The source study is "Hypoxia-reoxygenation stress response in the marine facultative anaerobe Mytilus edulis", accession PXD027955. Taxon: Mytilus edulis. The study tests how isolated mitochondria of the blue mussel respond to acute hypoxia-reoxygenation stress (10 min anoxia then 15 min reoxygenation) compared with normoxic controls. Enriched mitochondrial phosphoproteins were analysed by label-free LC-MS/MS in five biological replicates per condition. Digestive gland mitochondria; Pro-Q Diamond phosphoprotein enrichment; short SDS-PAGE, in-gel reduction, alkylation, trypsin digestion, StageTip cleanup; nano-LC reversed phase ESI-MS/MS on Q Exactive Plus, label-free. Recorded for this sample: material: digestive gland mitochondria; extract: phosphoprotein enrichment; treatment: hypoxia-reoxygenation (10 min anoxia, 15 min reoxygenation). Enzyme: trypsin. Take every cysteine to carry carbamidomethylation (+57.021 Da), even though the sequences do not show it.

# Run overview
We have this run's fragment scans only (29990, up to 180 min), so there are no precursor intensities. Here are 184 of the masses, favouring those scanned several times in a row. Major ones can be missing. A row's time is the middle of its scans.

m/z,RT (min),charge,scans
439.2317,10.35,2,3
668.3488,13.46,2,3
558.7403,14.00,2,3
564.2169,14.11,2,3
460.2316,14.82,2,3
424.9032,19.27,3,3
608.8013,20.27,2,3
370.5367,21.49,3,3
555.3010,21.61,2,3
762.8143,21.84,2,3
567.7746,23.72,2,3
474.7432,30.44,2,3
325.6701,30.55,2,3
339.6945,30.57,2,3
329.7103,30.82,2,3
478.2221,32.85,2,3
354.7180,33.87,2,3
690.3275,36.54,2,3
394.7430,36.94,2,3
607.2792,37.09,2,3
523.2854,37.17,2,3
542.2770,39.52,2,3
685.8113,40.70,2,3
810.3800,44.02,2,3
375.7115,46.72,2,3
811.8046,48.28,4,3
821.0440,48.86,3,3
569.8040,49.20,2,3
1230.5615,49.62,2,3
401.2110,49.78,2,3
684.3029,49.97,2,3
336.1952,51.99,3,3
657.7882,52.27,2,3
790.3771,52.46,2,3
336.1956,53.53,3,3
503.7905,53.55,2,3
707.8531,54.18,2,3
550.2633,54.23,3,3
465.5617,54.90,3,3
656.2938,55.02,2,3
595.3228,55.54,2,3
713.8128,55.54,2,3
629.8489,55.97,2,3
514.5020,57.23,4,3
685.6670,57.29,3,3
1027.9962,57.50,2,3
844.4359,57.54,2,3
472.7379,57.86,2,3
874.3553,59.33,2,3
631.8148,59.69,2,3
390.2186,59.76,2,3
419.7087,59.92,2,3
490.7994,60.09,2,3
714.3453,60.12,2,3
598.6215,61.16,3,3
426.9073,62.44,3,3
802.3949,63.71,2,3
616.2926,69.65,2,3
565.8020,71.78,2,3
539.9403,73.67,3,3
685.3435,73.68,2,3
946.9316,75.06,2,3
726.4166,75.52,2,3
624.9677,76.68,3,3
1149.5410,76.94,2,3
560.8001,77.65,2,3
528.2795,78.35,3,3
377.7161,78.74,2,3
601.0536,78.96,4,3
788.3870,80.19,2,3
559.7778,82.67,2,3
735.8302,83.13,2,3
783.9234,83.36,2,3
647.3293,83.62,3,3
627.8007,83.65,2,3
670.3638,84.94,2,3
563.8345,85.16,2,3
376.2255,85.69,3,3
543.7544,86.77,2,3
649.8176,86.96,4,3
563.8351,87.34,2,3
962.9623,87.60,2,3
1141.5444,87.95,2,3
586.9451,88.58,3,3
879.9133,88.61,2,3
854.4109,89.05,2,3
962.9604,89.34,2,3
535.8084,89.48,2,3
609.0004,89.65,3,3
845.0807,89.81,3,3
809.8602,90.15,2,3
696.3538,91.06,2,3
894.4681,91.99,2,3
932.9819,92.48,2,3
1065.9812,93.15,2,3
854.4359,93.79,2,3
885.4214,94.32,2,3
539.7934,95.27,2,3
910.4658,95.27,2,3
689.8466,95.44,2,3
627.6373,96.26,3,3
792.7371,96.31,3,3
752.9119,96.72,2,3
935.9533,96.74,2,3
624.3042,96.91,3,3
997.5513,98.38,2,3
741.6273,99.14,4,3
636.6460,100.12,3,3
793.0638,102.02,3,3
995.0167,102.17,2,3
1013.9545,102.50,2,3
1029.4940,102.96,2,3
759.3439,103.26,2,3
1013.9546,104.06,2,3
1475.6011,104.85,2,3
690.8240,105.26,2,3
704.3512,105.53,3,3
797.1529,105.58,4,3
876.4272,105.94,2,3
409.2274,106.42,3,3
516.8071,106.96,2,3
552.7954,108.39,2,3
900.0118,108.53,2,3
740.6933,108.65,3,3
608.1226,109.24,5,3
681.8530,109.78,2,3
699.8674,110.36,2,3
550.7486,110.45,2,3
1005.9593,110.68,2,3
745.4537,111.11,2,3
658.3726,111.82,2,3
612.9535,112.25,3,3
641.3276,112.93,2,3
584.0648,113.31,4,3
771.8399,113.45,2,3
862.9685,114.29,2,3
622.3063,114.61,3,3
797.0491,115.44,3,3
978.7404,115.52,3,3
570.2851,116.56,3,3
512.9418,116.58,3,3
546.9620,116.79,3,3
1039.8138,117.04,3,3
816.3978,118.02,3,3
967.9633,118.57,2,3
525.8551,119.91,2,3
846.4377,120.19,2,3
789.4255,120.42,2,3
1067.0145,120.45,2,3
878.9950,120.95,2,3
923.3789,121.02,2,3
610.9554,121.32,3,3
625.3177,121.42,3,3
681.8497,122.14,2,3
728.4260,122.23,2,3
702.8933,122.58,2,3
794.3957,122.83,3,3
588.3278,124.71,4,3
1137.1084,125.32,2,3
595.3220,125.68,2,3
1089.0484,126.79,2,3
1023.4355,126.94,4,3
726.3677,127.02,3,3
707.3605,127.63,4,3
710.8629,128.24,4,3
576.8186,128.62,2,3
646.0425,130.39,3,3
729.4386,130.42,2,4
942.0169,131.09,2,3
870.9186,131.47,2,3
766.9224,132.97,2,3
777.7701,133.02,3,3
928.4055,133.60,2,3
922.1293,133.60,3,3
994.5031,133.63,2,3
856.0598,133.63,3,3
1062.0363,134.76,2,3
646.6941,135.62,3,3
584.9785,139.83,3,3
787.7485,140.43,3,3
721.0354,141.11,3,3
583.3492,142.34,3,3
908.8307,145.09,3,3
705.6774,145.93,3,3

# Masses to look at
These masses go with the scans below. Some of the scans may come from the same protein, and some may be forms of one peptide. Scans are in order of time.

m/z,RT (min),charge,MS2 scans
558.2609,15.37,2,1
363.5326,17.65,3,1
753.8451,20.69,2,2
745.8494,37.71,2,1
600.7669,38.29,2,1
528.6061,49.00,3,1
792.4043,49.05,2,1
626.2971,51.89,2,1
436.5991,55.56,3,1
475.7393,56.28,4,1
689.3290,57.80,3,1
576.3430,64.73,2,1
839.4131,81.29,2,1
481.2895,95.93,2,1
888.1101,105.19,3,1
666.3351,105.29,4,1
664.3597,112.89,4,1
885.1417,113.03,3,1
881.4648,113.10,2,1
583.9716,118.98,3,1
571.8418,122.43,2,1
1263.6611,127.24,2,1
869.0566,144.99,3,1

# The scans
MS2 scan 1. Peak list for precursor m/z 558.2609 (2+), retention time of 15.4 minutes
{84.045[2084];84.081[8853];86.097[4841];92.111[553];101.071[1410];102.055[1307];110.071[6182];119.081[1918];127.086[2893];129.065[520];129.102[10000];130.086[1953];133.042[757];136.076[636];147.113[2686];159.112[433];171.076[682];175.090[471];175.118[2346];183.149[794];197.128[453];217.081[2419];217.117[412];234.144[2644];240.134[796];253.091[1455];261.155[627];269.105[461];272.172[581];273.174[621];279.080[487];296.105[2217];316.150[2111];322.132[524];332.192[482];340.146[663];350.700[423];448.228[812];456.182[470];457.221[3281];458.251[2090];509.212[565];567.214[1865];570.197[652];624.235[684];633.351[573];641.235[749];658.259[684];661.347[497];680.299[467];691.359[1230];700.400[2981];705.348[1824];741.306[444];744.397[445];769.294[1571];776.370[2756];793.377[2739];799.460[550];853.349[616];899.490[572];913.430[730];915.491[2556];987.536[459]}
Annotated peaks: [(147.11, "y1"), (234.14, "y2"), (661.35, "y6"), (776.37, "y7"), (913.43, "y8"), (457.22, "y8^2"), (340.15, "b3"), (570.20, "b5"), (641.24, "b6"), (769.29, "b7"), (129.10, "y1-H2O"), (130.09, "y1-NH3"), (217.12, "y2-NH3"), (322.13, "b3-H2O"), (175.09, "a2"), (84.05, "imm Q-NH3"), (84.08, "imm K-NH3"), (86.10, "imm L/I"), (101.07, "imm Q"), (110.07, "imm H")]
Likeliest peptide: AMHDDAQISK
Conf.: very strong, 99%
Close rivals: none found

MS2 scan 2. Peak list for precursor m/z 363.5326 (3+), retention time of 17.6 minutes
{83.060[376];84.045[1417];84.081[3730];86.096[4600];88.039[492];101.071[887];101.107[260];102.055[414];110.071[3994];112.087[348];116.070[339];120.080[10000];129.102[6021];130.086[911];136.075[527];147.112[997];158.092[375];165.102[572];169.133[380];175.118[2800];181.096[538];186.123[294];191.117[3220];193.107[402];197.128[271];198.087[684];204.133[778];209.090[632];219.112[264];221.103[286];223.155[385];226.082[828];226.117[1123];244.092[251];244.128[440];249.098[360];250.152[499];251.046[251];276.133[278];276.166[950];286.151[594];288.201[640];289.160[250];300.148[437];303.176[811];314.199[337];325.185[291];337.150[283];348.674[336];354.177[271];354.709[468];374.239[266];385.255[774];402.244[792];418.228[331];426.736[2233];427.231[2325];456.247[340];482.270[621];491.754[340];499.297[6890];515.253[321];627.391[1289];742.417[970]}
Annotated peaks: [(175.12, "y1"), (303.18, "y2"), (402.24, "y3"), (499.30, "y4"), (250.15, "y4^2"), (627.39, "y5"), (314.20, "y5^2"), (742.42, "y6"), (219.11, "b2"), (158.09, "y1-NH3"), (286.15, "y2-NH3"), (482.27, "y4-NH3"), (426.74, "y7-H2O^2"), (427.23, "y7-NH3^2"), (191.12, "a2"), (169.13, "PV-CO internal"), (197.13, "PV internal"), (244.09, "QD internal"), (244.13, "DK internal"), (276.13, "FQ internal"), (325.19, "PVQ internal"), (84.05, "imm Q-NH3"), (84.08, "imm K-NH3"), (88.04, "imm D"), (101.07, "imm Q"), (101.11, "imm K"), (112.09, "imm R-NH3"), (120.08, "imm F")]
Likeliest peptide: AFQDKPVQR
Conf.: very strong, 99%
Close rivals: none found

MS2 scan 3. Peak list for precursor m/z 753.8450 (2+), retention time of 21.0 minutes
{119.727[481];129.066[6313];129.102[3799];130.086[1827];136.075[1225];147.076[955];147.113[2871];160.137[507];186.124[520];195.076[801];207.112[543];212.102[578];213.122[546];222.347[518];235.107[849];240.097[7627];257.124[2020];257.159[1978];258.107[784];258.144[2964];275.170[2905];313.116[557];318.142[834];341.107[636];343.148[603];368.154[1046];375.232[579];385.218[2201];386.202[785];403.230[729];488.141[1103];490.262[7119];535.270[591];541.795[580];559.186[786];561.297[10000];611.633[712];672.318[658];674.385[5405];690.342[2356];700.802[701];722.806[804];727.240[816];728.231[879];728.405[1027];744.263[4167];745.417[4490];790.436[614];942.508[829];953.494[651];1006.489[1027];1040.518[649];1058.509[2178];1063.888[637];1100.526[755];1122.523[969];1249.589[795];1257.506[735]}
Annotated peaks: [(147.11, "y1"), (275.17, "y2"), (403.23, "y3"), (490.26, "y4"), (561.30, "y5"), (674.39, "y6"), (745.42, "y7"), (1006.49, "y9"), (1249.59, "y11"), (258.11, "b2"), (129.10, "y1-H2O"), (130.09, "y1-NH3"), (257.16, "y2-H2O"), (258.14, "y2-NH3"), (385.22, "y3-H2O"), (386.20, "y3-NH3"), (240.10, "b2-H2O"), (368.15, "b3-H2O"), (744.26, "b6-H2O"), (257.12, "QQ internal")]
Likeliest peptide: EQQDNM(ox)ALASQQK
Conf.: very strong, 99%
Close rivals: none found

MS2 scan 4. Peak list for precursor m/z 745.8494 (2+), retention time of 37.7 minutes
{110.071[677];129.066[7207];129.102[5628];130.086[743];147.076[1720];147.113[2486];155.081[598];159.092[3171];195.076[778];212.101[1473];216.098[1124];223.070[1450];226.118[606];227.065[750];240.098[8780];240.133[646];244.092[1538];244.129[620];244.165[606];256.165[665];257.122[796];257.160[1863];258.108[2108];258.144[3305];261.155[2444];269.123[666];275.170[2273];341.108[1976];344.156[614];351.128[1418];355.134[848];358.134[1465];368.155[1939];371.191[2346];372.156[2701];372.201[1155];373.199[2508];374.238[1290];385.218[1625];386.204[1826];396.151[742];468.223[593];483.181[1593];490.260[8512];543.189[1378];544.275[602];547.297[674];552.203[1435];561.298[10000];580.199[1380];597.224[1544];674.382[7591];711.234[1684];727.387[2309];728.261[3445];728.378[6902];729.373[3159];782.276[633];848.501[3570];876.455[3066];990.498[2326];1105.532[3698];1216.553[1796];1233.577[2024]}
Relative to scan 3, this peptide measures about 15.99 Da lighter. Shared peaks include that scan's b2, y1, y2, y4, y5 and y6. Shifted by that mass: scan 3's y9 to 990.50, y11 to 1233.58.
Annotated peaks: [(147.11, "y1"), (275.17, "y2"), (490.26, "y4"), (561.30, "y5"), (674.38, "y6"), (876.46, "y8"), (990.50, "y9"), (1105.53, "y10"), (1233.58, "y11"), (258.11, "b2"), (129.10, "y1-H2O"), (130.09, "y1-NH3"), (257.16, "y2-H2O"), (258.14, "y2-NH3"), (385.22, "y3-H2O"), (386.20, "y3-NH3"), (544.28, "y5-NH3"), (1216.55, "y11-NH3"), (240.10, "b2-H2O"), (368.16, "b3-H2O"), (483.18, "b4-H2O"), (597.22, "b5-H2O"), (728.26, "b6-H2O"), (216.10, "SQ internal"), (244.09, "QD internal"), (256.17, "ALA internal"), (257.12, "QQ internal"), (344.16, "SQQ internal"), (358.13, "QDN internal")]
Likeliest peptide: EQQDNMALASQQK
Conf.: very strong, 99%
Close rivals: none found

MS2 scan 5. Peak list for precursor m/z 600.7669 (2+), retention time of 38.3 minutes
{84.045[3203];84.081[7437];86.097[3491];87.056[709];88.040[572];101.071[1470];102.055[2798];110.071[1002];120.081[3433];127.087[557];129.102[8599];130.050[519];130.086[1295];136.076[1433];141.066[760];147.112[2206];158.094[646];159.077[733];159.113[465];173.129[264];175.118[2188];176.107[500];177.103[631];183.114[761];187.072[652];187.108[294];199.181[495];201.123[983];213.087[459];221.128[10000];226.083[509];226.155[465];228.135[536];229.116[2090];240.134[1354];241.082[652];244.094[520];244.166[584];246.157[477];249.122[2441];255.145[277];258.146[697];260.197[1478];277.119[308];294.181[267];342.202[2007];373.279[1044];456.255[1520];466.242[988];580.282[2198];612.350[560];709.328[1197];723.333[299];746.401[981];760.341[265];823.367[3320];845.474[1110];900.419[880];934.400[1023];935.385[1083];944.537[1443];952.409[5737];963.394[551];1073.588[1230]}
Annotated peaks: [(175.12, "y1"), (246.16, "y2"), (466.24, "y4"), (580.28, "y5"), (709.33, "y6"), (823.37, "y7"), (952.41, "y8"), (249.12, "b2"), (158.09, "y1-NH3"), (934.40, "y8-H2O"), (935.39, "y8-NH3"), (221.13, "a2"), (84.05, "imm E-H2O"), (87.06, "imm N"), (102.06, "imm E"), (120.08, "imm F"), (136.08, "imm Y")]
Likeliest peptide: TFENENGYAR
Conf.: very strong, 99%
Close rivals: none found

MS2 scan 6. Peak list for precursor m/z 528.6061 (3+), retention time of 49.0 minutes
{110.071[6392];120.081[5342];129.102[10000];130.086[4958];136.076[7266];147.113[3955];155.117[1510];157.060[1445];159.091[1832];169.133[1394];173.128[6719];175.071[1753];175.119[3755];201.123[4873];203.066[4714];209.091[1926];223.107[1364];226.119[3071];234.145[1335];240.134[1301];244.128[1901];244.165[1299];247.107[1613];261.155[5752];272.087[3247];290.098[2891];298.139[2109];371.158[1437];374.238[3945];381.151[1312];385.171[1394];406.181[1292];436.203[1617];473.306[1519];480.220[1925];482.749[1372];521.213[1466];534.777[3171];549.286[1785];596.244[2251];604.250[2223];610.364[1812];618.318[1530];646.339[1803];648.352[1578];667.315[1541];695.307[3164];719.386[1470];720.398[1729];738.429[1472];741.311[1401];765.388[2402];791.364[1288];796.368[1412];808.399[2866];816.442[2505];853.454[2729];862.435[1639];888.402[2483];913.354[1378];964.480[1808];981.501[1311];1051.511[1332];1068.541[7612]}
Annotated peaks: [(147.11, "y1"), (261.16, "y2"), (374.24, "y3"), (473.31, "y4"), (610.36, "y5"), (738.43, "y6"), (853.45, "y7"), (981.50, "y8"), (1068.54, "y9"), (534.78, "y9^2"), (201.12, "b2"), (129.10, "y1-H2O"), (130.09, "y1-NH3"), (244.13, "y2-NH3"), (964.48, "y8-NH3"), (482.75, "y8-NH3^2"), (1051.51, "y9-NH3"), (298.14, "b3-H2O"), (385.17, "b4-H2O"), (173.13, "a2"), (272.09, "SDS-H2O internal"), (290.10, "SDS internal"), (381.15, "DQH internal"), (480.22, "DQHV internal"), (110.07, "imm H")]
Likeliest peptide: LSDSLSQDQHVINK
Conf.: very strong, 99%
Close rivals: none found

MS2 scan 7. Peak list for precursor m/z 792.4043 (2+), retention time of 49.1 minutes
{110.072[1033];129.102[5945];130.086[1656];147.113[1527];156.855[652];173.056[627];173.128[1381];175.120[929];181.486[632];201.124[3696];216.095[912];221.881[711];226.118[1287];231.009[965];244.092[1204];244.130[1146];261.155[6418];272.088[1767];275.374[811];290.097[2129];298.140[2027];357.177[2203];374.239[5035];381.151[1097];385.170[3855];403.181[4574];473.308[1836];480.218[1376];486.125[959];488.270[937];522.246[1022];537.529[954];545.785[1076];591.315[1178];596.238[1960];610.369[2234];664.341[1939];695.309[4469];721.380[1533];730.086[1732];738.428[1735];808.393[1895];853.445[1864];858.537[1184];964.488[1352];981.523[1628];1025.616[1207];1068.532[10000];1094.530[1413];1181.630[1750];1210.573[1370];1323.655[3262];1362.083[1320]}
The same neutral mass as scan 6, at another charge and at about the same time. Shared peaks include scan 6's y2, y3, y4, y5, y6, y7, y8 and y9.
Annotated peaks: [(147.11, "y1"), (261.16, "y2"), (374.24, "y3"), (473.31, "y4"), (610.37, "y5"), (738.43, "y6"), (853.45, "y7"), (981.52, "y8"), (1068.53, "y9"), (1181.63, "y10"), (591.32, "y10^2"), (201.12, "b2"), (403.18, "b4"), (1210.57, "b11"), (1323.66, "b12"), (129.10, "y1-H2O"), (130.09, "y1-NH3"), (244.13, "y2-NH3"), (964.49, "y8-NH3"), (298.14, "b3-H2O"), (385.17, "b4-H2O"), (173.13, "a2"), (244.09, "QD internal"), (272.09, "SDS-H2O internal"), (290.10, "SDS internal"), (381.15, "DQH internal"), (480.22, "DQHV internal"), (110.07, "imm H")]
Likeliest peptide: LSDSLSQDQHVINK
Conf.: very strong, 99%
Close rivals: none found

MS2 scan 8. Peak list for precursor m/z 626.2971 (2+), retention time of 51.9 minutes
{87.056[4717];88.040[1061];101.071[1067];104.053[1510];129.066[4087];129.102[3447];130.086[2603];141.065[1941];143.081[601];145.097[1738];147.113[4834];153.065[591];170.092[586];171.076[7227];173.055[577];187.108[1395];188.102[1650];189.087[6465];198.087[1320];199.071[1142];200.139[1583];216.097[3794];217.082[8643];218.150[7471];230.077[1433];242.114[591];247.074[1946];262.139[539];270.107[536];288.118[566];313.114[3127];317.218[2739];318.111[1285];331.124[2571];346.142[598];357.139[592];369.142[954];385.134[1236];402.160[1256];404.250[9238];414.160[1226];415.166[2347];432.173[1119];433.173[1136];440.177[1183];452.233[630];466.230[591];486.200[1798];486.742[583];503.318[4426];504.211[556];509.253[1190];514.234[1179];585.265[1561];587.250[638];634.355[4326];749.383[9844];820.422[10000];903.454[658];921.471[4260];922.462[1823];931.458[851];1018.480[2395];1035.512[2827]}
Annotated peaks: [(147.11, "y1"), (218.15, "y2"), (317.22, "y3"), (404.25, "y4"), (503.32, "y5"), (634.36, "y6"), (749.38, "y7"), (820.42, "y8"), (921.47, "y9"), (1035.51, "y10"), (217.08, "b2"), (331.12, "b3"), (432.17, "b4"), (129.10, "y1-H2O"), (130.09, "y1-NH3"), (200.14, "y2-H2O"), (903.45, "y9-H2O"), (452.23, "y9-H2O^2"), (1018.48, "y10-NH3"), (509.25, "y10-H2O^2"), (199.07, "b2-H2O"), (313.11, "b3-H2O"), (414.16, "b4-H2O"), (189.09, "a2"), (187.11, "VS internal"), (188.10, "NT-CO internal"), (198.09, "NT-H2O internal"), (216.10, "NT internal"), (230.08, "DN internal"), (247.07, "DM internal"), (270.11, "TAD-H2O internal"), (288.12, "TAD internal"), (318.11, "ADM internal"), (346.14, "DMV internal"), (402.16, "DNTA internal"), (433.17, "DMVS internal"), (87.06, "imm N"), (88.04, "imm D"), (104.05, "imm M")]
Likeliest peptide: TDNTADMVSVAK
Conf.: very strong, 99%
Close rivals: none found

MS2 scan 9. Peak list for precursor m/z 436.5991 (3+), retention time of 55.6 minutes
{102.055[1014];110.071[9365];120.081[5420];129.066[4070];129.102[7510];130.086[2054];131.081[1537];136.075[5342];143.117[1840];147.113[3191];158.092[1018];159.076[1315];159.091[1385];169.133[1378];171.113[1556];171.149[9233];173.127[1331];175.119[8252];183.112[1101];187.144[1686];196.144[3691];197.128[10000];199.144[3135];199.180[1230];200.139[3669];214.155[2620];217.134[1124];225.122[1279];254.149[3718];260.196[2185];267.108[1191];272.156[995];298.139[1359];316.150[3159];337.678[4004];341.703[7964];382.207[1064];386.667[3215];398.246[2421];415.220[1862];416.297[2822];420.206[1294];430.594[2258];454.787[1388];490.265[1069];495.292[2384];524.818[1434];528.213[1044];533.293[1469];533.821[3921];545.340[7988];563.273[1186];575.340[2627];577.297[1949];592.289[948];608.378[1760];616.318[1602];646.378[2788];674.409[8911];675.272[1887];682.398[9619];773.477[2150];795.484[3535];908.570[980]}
Annotated peaks: [(175.12, "y1"), (416.30, "y3"), (545.34, "y4"), (682.40, "y5"), (341.70, "y5^2"), (795.48, "y6"), (398.25, "y6^2"), (908.57, "y7"), (454.79, "y7^2"), (533.82, "y9^2"), (158.09, "y1-NH3"), (200.14, "y3-NH3^2"), (524.82, "y9-H2O^2"), (225.12, "b2-NH3"), (382.21, "b4-H2O"), (495.29, "b5-H2O"), (608.38, "b6-H2O"), (214.16, "a2"), (430.59, "parent-H2O^3"), (102.06, "imm E"), (110.07, "imm H")]
Likeliest peptide: QIGTLLHELKR
Conf.: very strong, 99%
Close rivals: none found

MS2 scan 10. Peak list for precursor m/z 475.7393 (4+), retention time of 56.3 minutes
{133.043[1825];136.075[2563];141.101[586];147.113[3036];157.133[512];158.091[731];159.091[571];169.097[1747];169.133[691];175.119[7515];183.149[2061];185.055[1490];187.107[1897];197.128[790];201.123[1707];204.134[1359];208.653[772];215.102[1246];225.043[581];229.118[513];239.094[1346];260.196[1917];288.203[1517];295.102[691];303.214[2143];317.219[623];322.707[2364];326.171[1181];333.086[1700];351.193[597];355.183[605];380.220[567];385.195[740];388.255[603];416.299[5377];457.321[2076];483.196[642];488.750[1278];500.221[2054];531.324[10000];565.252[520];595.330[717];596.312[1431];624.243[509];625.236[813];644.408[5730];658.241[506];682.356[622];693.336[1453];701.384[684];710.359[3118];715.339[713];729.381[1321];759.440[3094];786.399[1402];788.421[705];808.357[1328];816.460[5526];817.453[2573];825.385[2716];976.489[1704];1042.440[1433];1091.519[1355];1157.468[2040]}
Annotated peaks: [(175.12, "y1"), (303.21, "y2"), (416.30, "y3"), (208.65, "y3^2"), (531.32, "y4"), (644.41, "y5"), (322.71, "y5^2"), (759.44, "y6"), (380.22, "y6^2"), (816.46, "y7"), (976.49, "y8"), (488.75, "y8^2"), (326.17, "y8^3"), (1091.52, "y9"), (729.38, "y12^2"), (786.40, "y13^2"), (215.10, "b2"), (158.09, "y1-NH3"), (187.11, "a2"), (201.12, "LD-CO internal"), (229.12, "LD internal"), (333.09, "DCG internal"), (385.20, "NNR internal"), (500.22, "DNNR internal"), (133.04, "imm C(cam)")]
Likeliest peptide: VDNNRPLDCGDIDIKR
Conf.: very strong, 99%
Close rivals: none found

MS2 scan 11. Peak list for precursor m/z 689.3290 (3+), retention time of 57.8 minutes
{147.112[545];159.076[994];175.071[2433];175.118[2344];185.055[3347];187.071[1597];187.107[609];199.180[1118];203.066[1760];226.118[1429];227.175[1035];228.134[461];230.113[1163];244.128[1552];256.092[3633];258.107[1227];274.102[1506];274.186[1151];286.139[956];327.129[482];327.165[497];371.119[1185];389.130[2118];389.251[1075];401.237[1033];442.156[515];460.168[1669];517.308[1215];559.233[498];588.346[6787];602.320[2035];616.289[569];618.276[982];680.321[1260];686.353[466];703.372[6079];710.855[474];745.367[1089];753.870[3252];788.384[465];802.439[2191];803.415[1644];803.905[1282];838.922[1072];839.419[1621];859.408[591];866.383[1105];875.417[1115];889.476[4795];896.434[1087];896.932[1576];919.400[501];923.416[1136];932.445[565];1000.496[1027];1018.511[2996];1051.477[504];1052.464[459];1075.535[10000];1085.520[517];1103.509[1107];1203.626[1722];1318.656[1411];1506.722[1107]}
Annotated peaks: [(147.11, "y1"), (517.31, "y4"), (588.35, "y5"), (703.37, "y6"), (802.44, "y7"), (889.48, "y8"), (1018.51, "y9"), (1075.54, "y10"), (1203.63, "y11"), (602.32, "y11^2"), (1318.66, "y12"), (1506.72, "y14"), (753.87, "y14^2"), (803.42, "y15^2"), (838.92, "y16^2"), (896.43, "y17^2"), (203.07, "b2"), (274.10, "b3"), (389.13, "b4"), (460.17, "b5"), (559.23, "b6"), (1000.50, "y9-H2O"), (745.37, "y14-NH3^2"), (185.06, "b2-H2O"), (256.09, "b3-H2O"), (371.12, "b4-H2O"), (442.16, "b5-H2O"), (175.07, "a2"), (159.08, "SA internal"), (187.07, "AD internal"), (187.11, "VS internal"), (244.13, "DK internal"), (286.14, "DAV internal"), (839.42, "y16^2 M+1"), (896.93, "y17^2 M+1")]
Likeliest peptide: DSADAVSTDKGESVDAQELK picked at isotope +1
Conf.: very strong, 99%
Close rivals: none found

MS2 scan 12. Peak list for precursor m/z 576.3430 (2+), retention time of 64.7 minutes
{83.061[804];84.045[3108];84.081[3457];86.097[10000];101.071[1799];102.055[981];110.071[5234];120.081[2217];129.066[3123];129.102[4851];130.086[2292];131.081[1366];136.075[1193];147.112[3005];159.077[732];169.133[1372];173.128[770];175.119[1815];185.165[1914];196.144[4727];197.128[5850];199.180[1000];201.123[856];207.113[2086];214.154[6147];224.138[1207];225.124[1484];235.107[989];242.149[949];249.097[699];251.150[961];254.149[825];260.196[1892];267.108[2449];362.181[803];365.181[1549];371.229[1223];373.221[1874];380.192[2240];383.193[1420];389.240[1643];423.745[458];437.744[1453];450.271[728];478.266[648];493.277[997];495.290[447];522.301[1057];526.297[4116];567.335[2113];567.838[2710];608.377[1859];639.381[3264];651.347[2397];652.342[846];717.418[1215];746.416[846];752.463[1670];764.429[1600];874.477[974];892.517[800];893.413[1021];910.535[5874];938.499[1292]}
Compared with scan 9, this peptide measures about 156.10 Da lighter. Moved by the same mass: scan 9's y3 to 260.20 (y2 here), y4 to 389.24 (y3 here), y5 to 526.30 (y4 here), y6 to 639.38 (y5 here), y7 to 752.46 (y6 here).
Annotated peaks: [(147.11, "y1"), (260.20, "y2"), (389.24, "y3"), (526.30, "y4"), (639.38, "y5"), (752.46, "y6"), (910.54, "y8"), (242.15, "b2"), (129.10, "y1-H2O"), (130.09, "y1-NH3"), (371.23, "y3-H2O"), (892.52, "y8-H2O"), (224.14, "b2-H2O"), (225.12, "b2-NH3"), (383.19, "b4-NH3"), (495.29, "b5-H2O"), (608.38, "b6-H2O"), (746.42, "b7-NH3"), (373.22, "b7-H2O^2"), (874.48, "b8-H2O"), (437.74, "b8-H2O^2"), (101.07, "a1"), (214.15, "a2"), (567.34, "parent-H2O^2"), (131.08, "GT-CO internal"), (159.08, "GT internal"), (249.10, "HE-H2O internal"), (251.15, "LH internal"), (267.11, "HE internal"), (362.18, "LHE-H2O internal"), (380.19, "LHE internal"), (493.28, "LLHE internal"), (84.05, "imm E-H2O"), (84.08, "imm K-NH3"), (86.10, "imm L/I"), (102.06, "imm E"), (110.07, "imm H"), (567.84, "parent-H2O^2 M+1")]
Likeliest peptide: QIGTLLHELK
Conf.: very strong, 99%
Close rivals: none found

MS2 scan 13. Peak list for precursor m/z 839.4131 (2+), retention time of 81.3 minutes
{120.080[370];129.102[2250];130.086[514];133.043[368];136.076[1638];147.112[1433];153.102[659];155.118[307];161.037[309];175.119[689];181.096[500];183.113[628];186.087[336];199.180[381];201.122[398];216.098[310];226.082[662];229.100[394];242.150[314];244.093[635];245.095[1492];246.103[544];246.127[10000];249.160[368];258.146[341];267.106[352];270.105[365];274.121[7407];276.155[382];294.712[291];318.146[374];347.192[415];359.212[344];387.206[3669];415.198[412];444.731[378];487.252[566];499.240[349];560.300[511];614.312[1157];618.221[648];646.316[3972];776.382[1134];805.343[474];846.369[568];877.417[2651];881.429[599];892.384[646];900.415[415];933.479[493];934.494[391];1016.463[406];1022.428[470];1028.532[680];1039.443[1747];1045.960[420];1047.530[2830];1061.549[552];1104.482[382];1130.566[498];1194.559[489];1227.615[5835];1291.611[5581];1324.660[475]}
Annotated peaks: [(147.11, "y1"), (276.16, "y2"), (347.19, "y3"), (560.30, "y5"), (776.38, "y7"), (877.42, "y8"), (1047.53, "y10"), (1194.56, "y11"), (1291.61, "y12"), (646.32, "y12^2"), (274.12, "b2"), (387.21, "b3"), (129.10, "y1-H2O"), (130.09, "y1-NH3"), (258.15, "y2-H2O"), (487.25, "y9-NH3^2"), (1130.57, "y11-CH4SO"), (1227.62, "y12-CH4SO"), (614.31, "y12-CH4SO^2"), (133.04, "a1"), (246.13, "a2"), (359.21, "a3"), (216.10, "EN-CO internal"), (226.08, "EN-H2O internal"), (244.09, "EN internal"), (245.10, "PM(ox) internal"), (318.15, "M(ox)GI internal"), (415.20, "IPM(ox)G internal")]
Likeliest peptide: CLIPM(ox)GITSENVAEK
Conf.: very strong, 99%
Close rivals: none found

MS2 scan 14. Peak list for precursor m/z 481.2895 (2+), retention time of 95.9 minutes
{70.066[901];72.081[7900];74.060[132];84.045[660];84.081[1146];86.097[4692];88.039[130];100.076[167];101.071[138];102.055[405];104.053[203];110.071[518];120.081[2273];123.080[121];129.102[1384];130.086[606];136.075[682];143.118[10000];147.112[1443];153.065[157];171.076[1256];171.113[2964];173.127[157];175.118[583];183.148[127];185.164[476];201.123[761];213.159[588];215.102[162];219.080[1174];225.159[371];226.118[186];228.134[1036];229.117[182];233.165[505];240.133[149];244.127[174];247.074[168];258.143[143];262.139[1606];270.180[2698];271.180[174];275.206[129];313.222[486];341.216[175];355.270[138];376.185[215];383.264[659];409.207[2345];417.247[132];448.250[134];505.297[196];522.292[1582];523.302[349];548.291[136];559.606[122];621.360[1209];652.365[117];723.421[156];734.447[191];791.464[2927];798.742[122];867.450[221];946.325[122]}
Annotated peaks: [(147.11, "y1"), (262.14, "y2"), (409.21, "y3"), (522.29, "y4"), (621.36, "y5"), (734.45, "y6"), (791.46, "y7"), (171.11, "b2"), (228.13, "b3"), (341.22, "b4"), (129.10, "y1-H2O"), (130.09, "y1-NH3"), (244.13, "y2-H2O"), (143.12, "a2"), (313.22, "a4"), (185.16, "LV-CO internal"), (213.16, "LV internal"), (270.18, "VGL internal"), (376.19, "LFD internal"), (383.26, "GLVL internal"), (72.08, "imm V"), (84.08, "imm K-NH3"), (86.10, "imm L/I"), (88.04, "imm D"), (120.08, "imm F")]
Likeliest peptide: AVGLVLFDK
Conf.: very strong, 99%
Close rivals: none found

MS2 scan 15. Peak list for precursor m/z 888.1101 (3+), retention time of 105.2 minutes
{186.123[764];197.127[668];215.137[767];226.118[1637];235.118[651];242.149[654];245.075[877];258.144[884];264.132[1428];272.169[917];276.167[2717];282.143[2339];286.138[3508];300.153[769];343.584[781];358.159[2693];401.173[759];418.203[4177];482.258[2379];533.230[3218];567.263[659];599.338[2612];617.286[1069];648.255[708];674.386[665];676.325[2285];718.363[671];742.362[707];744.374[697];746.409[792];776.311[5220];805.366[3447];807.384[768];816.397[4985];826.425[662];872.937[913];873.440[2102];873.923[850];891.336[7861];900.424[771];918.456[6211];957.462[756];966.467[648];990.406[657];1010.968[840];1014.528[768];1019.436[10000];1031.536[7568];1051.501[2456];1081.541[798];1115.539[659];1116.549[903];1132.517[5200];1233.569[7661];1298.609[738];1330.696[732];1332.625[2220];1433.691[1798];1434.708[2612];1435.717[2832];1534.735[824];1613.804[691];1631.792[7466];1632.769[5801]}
Annotated peaks: [(418.20, "y3"), (533.23, "y4"), (648.26, "y5"), (776.31, "y6"), (891.34, "y7"), (1019.44, "y8"), (1132.52, "y9"), (1233.57, "y10"), (617.29, "y10^2"), (1332.63, "y11"), (1433.69, "y12"), (1534.74, "y13"), (1631.79, "y14"), (816.40, "y14^2"), (872.94, "y15^2"), (1051.50, "y18^2"), (286.14, "b3"), (676.33, "b6"), (805.37, "b7"), (918.46, "b8"), (1031.54, "b9"), (1330.70, "b12"), (401.17, "y3-NH3"), (807.38, "y14-H2O^2"), (1014.53, "b9-NH3"), (258.14, "a3"), (197.13, "TI-H2O internal"), (215.14, "TI internal"), (245.08, "DE internal"), (276.17, "FK internal"), (282.14, "PTT-H2O internal"), (300.15, "PTT internal"), (358.16, "DEI internal")]
Likeliest peptide: DGLFKDEIIPTTVTIKDQDDNER
Conf.: very strong, 99%
Close rivals: none found

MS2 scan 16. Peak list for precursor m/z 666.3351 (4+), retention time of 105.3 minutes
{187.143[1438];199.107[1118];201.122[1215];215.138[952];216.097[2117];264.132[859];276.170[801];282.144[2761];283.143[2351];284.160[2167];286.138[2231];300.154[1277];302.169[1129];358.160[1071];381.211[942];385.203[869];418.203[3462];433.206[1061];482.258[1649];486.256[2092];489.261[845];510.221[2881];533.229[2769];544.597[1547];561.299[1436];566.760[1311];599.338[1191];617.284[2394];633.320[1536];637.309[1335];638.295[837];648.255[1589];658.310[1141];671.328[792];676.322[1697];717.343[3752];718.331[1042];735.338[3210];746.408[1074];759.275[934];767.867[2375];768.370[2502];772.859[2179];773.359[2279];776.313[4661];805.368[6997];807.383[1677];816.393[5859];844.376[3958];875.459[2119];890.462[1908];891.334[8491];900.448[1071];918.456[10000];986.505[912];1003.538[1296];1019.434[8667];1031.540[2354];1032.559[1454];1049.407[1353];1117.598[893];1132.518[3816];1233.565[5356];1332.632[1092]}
Same neutral mass as scan 15, in a different charge state and at about the same time. Recurring here: scan 15's y6, y7, y8, y9, y10, y10^2, y11 and y14^2.
Annotated peaks: [(418.20, "y3"), (533.23, "y4"), (648.26, "y5"), (776.31, "y6"), (891.33, "y7"), (1019.43, "y8"), (510.22, "y8^2"), (1132.52, "y9"), (566.76, "y9^2"), (1233.57, "y10"), (617.28, "y10^2"), (1332.63, "y11"), (717.34, "y12^2"), (767.87, "y13^2"), (816.39, "y14^2"), (544.60, "y14^3"), (286.14, "b3"), (433.21, "b4"), (561.30, "b5"), (676.32, "b6"), (805.37, "b7"), (918.46, "b8"), (1031.54, "b9"), (807.38, "y14-H2O^2"), (658.31, "b6-H2O"), (900.45, "b8-H2O"), (890.46, "a8"), (1003.54, "a9"), (187.14, "TI-CO internal"), (199.11, "PT internal"), (201.12, "TV internal"), (215.14, "TI internal"), (276.17, "FK internal"), (282.14, "PTT-H2O internal"), (284.16, "TTV-H2O internal"), (300.15, "PTT internal"), (302.17, "TTV internal"), (358.16, "DEI internal"), (486.26, "KDEI internal"), (768.37, "y13^2 M+1")]
Likeliest peptide: DGLFKDEIIPTTVTIKDQDDNER
Conf.: very strong, 99%
Close rivals: none found

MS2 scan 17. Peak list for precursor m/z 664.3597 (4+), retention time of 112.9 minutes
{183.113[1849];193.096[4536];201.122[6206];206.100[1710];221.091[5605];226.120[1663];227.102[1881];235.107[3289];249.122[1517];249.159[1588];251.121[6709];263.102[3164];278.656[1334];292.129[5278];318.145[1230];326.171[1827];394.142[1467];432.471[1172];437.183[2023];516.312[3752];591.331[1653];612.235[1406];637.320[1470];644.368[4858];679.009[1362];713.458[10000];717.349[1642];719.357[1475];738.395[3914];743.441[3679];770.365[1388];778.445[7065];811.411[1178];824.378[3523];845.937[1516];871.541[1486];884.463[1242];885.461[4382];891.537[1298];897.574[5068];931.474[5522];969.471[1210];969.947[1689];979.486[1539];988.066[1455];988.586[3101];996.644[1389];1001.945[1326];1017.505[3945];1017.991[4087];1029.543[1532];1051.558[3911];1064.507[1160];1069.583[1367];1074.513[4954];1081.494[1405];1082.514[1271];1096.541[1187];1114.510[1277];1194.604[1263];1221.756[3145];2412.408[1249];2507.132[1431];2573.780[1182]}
Annotated peaks: [(713.46, "y6"), (897.57, "y8"), (996.64, "y9"), (1221.76, "y12"), (988.07, "y19^2"), (221.09, "b2"), (292.13, "b3"), (193.10, "a2"), (226.12, "GPA internal"), (318.15, "LM(ox)G internal"), (326.17, "PEV internal")]
Likeliest peptide: GYAVAGCPPELM(ox)GIGPAVAIPEVLKK picked at isotope +1
Conf.: strong, 85%
Close rivals: none found

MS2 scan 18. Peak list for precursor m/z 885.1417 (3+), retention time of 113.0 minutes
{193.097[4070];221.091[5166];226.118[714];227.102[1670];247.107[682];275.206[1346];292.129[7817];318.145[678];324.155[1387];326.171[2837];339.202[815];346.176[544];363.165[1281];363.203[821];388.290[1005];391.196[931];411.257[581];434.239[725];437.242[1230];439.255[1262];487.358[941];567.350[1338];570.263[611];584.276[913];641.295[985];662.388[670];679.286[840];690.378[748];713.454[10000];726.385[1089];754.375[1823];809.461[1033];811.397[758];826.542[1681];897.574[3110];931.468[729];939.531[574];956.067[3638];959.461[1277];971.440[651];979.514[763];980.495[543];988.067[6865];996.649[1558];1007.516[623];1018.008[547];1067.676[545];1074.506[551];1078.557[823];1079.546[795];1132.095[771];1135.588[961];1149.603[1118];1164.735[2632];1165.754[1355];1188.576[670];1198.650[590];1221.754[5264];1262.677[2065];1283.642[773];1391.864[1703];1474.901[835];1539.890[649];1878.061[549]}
Annotated peaks: [(275.21, "y2"), (388.29, "y3"), (487.36, "y4"), (713.45, "y6"), (826.54, "y7"), (897.57, "y8"), (996.65, "y9"), (1067.68, "y10"), (1164.74, "y11"), (1221.75, "y12"), (1391.86, "y14"), (1878.06, "y18"), (939.53, "y18^2"), (988.07, "y19^2"), (221.09, "b2"), (292.13, "b3"), (391.20, "b4"), (679.29, "b7"), (1474.90, "y15-CH4SO"), (956.07, "y19-CH4SO^2"), (193.10, "a2"), (363.20, "a4"), (226.12, "GPA internal"), (227.10, "PE internal"), (318.15, "LM(ox)G internal"), (324.16, "PPE internal"), (326.17, "PEV internal"), (339.20, "IGPA internal"), (439.26, "IPEV internal"), (567.35, "PEVLK internal"), (584.28, "PPELM(ox) internal"), (641.30, "PPELM(ox)G internal")]
Likeliest peptide: GYAVAGCPPELM(ox)GIGPAVAIPEVLKK
Conf.: very strong, 99%
Close rivals: none found

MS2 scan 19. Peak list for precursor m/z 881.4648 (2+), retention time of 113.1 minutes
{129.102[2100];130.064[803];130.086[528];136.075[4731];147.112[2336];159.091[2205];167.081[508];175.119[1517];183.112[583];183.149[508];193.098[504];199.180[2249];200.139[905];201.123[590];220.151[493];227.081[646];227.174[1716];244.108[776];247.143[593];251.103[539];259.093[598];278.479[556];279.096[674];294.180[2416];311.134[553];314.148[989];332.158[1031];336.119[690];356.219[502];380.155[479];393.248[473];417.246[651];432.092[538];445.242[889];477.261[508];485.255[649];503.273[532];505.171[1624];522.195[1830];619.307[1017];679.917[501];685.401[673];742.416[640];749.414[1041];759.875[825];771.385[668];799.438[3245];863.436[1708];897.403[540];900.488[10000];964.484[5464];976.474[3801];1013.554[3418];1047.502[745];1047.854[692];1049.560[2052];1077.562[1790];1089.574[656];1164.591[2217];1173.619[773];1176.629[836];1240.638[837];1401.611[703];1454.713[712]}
Annotated peaks: [(147.11, "y1"), (294.18, "y2"), (393.25, "y3"), (749.41, "y6"), (1049.56, "y9"), (1164.59, "y10"), (227.17, "b2"), (356.22, "b3"), (485.26, "b4"), (1240.64, "b11"), (129.10, "y1-H2O"), (130.09, "y1-NH3"), (619.31, "y5-NH3"), (759.88, "y13-NH3^2"), (199.18, "a2")]
Likeliest peptide: LLEELDGKDLNEVFK
Conf.: very strong, 99%
Close rivals: none found

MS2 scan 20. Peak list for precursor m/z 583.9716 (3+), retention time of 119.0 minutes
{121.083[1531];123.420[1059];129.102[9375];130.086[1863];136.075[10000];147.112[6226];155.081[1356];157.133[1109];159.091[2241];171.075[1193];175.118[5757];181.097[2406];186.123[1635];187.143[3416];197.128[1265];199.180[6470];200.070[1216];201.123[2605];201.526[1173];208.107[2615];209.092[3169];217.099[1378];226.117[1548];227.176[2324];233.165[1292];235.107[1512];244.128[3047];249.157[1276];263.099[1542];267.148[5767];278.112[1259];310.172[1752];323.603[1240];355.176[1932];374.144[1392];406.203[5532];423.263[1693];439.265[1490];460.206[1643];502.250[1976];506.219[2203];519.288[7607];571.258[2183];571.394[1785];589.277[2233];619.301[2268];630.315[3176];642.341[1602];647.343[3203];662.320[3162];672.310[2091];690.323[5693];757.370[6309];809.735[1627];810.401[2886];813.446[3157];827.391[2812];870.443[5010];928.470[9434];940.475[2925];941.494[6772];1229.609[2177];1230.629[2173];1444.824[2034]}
Annotated peaks: no ion series assigned
Likeliest peptide: unassigned

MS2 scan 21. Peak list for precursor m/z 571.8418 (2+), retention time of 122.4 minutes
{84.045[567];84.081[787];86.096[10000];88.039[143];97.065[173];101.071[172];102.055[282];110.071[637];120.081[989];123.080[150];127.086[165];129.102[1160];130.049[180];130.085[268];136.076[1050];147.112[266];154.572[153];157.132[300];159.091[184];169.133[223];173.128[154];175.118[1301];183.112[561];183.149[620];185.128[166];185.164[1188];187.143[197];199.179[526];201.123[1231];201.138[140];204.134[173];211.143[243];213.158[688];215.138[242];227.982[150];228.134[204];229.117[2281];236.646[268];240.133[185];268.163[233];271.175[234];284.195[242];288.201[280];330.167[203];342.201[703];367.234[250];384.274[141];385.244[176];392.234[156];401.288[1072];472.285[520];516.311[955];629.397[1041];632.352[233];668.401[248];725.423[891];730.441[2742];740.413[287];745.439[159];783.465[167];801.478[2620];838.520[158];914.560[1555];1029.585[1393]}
Annotated peaks: [(175.12, "y1"), (288.20, "y2"), (401.29, "y3"), (516.31, "y4"), (629.40, "y5"), (730.44, "y6"), (801.48, "y7"), (914.56, "y8"), (1029.59, "y9"), (229.12, "b2"), (342.20, "b3"), (271.18, "y2-NH3"), (783.47, "y7-H2O"), (392.23, "y7-H2O^2"), (201.12, "a2"), (157.13, "LA-CO internal"), (185.13, "LA internal"), (187.14, "TI-CO internal"), (215.14, "TI internal"), (330.17, "TID internal"), (86.10, "imm L/I"), (88.04, "imm D")]
Likeliest peptide: IDLATIDILR
Conf.: very strong, 99%
Close rivals: none found

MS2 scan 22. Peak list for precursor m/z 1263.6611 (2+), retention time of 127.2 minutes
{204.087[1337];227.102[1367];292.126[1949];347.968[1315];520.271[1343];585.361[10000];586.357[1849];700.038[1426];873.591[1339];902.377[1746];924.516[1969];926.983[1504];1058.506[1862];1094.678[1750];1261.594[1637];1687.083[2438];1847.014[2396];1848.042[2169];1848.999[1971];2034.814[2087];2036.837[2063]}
Annotated peaks: [(585.36, "y5"), (1847.01, "y18"), (292.13, "b3")]
Likeliest peptide: GYAVAGCPPELM(ox)GIGPAVAIPEVLK picked at isotope +1
Conf.: weak, 60%
Close rivals: none found

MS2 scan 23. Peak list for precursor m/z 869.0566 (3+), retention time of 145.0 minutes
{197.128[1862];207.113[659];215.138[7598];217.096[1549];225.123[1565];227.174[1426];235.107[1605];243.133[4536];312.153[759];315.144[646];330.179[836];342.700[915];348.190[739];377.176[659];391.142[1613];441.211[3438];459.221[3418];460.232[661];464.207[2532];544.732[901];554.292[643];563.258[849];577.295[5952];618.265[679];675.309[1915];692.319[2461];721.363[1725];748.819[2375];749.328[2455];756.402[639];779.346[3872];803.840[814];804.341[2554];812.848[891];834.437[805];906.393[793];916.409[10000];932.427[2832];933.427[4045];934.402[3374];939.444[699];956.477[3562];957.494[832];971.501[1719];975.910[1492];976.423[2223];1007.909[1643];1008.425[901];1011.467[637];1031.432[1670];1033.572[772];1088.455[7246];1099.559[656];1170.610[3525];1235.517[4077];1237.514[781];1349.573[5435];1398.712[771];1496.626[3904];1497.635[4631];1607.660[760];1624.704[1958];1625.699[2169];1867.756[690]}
Annotated peaks: [(377.18, "y3"), (464.21, "y4"), (577.30, "y5"), (692.32, "y6"), (779.35, "y7"), (916.41, "y8"), (1031.43, "y9"), (1088.46, "y10"), (544.73, "y10^2"), (1235.52, "y11"), (618.27, "y11^2"), (1349.57, "y12"), (1496.63, "y13"), (748.82, "y13^2"), (1624.70, "y14"), (812.85, "y14^2"), (934.40, "y16^2"), (1007.91, "y17^2"), (243.13, "b2"), (1607.66, "y14-NH3"), (803.84, "y14-H2O^2"), (804.34, "y14-NH3^2"), (975.91, "y17-CH4SO^2"), (225.12, "b2-H2O"), (459.22, "b4-H2O"), (215.14, "a2"), (207.11, "FS-CO internal"), (217.10, "FS-H2O internal"), (235.11, "FS internal"), (315.14, "WQ internal"), (330.18, "LFS-H2O internal"), (348.19, "LFS internal"), (391.14, "M(ox)GW internal"), (1497.64, "y13 M+1"), (1625.70, "y14 M+1")]
Likeliest peptide: ELFSIM(ox)GWQFNFGDHSDLSSDR picked at isotope +1
Conf.: very strong, 99%
Close rivals: none found

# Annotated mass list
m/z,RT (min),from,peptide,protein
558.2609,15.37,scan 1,AMHDDAQISK,Coiled-coil domain-containing protein 151-like (A0A8S3PXI5)
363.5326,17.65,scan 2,AFQDKPVQR,Coiled-coil domain-containing protein 151-like (A0A8S3PXI5)
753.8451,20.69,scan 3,EQQDNM(ox)ALASQQK,ACAA1 (A0A8S3Q8A2)
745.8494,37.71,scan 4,EQQDNMALASQQK,ACAA1 (A0A8S3Q8A2)
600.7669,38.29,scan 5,TFENENGYAR,Fibrinogen-related protein 2 (E7CIB4)
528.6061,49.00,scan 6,LSDSLSQDQHVINK,Coiled-coil domain-containing protein 151-like (A0A8S3PXI5)
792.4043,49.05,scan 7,LSDSLSQDQHVINK,Coiled-coil domain-containing protein 151-like (A0A8S3PXI5)
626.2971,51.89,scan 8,TDNTADMVSVAK,GPR139 (A0A8S3VDY2)
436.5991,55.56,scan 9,QIGTLLHELKR,ACAA1 (A0A8S3Q8A2)
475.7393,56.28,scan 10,VDNNRPLDCGDIDIKR,Fibrinogen-related protein 2 (E7CIB4)
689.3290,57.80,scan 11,DSADAVSTDKGESVDAQELK picked at isotope +1,Coiled-coil domain-containing protein 151-like (A0A8S3PXI5)
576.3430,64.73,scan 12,QIGTLLHELK,ACAA1 (A0A8S3Q8A2)
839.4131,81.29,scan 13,CLIPM(ox)GITSENVAEK,ACAA1 (A0A8S3Q8A2)
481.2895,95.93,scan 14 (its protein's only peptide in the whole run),AVGLVLFDK,FERM domain-containing protein (A0A8S3VJT5) (rests on one peptide)
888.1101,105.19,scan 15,DGLFKDEIIPTTVTIKDQDDNER,ACAA1 (A0A8S3Q8A2)
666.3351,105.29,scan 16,DGLFKDEIIPTTVTIKDQDDNER,ACAA1 (A0A8S3Q8A2)
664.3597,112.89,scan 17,GYAVAGCPPELM(ox)GIGPAVAIPEVLKK picked at isotope +1,ACAA1 (A0A8S3Q8A2)
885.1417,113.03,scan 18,GYAVAGCPPELM(ox)GIGPAVAIPEVLKK,ACAA1 (A0A8S3Q8A2)
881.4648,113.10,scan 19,LLEELDGKDLNEVFK,Coiled-coil domain-containing protein 151-like (A0A8S3PXI5)
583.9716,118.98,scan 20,unknown,-
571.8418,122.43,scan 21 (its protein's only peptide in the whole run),IDLATIDILR,Uncharacterized protein (A0A8S3VPH3) (rests on one peptide)
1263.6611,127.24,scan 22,GYAVAGCPPELM(ox)GIGPAVAIPEVLK picked at isotope +1 (uncertain),"ACAA1 (A0A8S3Q8A2), if the peptide is right"
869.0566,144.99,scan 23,ELFSIM(ox)GWQFNFGDHSDLSSDR picked at isotope +1,GPR139 (A0A8S3VDY2)

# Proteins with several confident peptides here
- Scans 1, 2, 6, 7, 11 and 19: 5 peptides of Coiled-coil domain-containing protein 151-like (MEDL_2942, A0A8S3PXI5). These scans cover residues 55-77, 130-159 and 343-357 of its 434 residues.
- Scans 3, 4, 9, 12, 13, 15, 16, 17 and 18: 6 peptides of ACAA1 (MEDL_8492, A0A8S3Q8A2). These scans cover residues 176-190, 196-208, 215-237, 304-329 and 384-394 of its 422 residues. Scan 22 may belong here too.
- Scans 5 and 10: 2 peptides of Fibrinogen-related protein 2 (E7CIB4). These scans cover residues 21-36 and 123-132 of its 241 residues.
- Scans 8 and 23: 2 peptides of GPR139 (MEDL_64786, A0A8S3VDY2). These scans cover residues 21-32 and 328-349 of its 361 residues.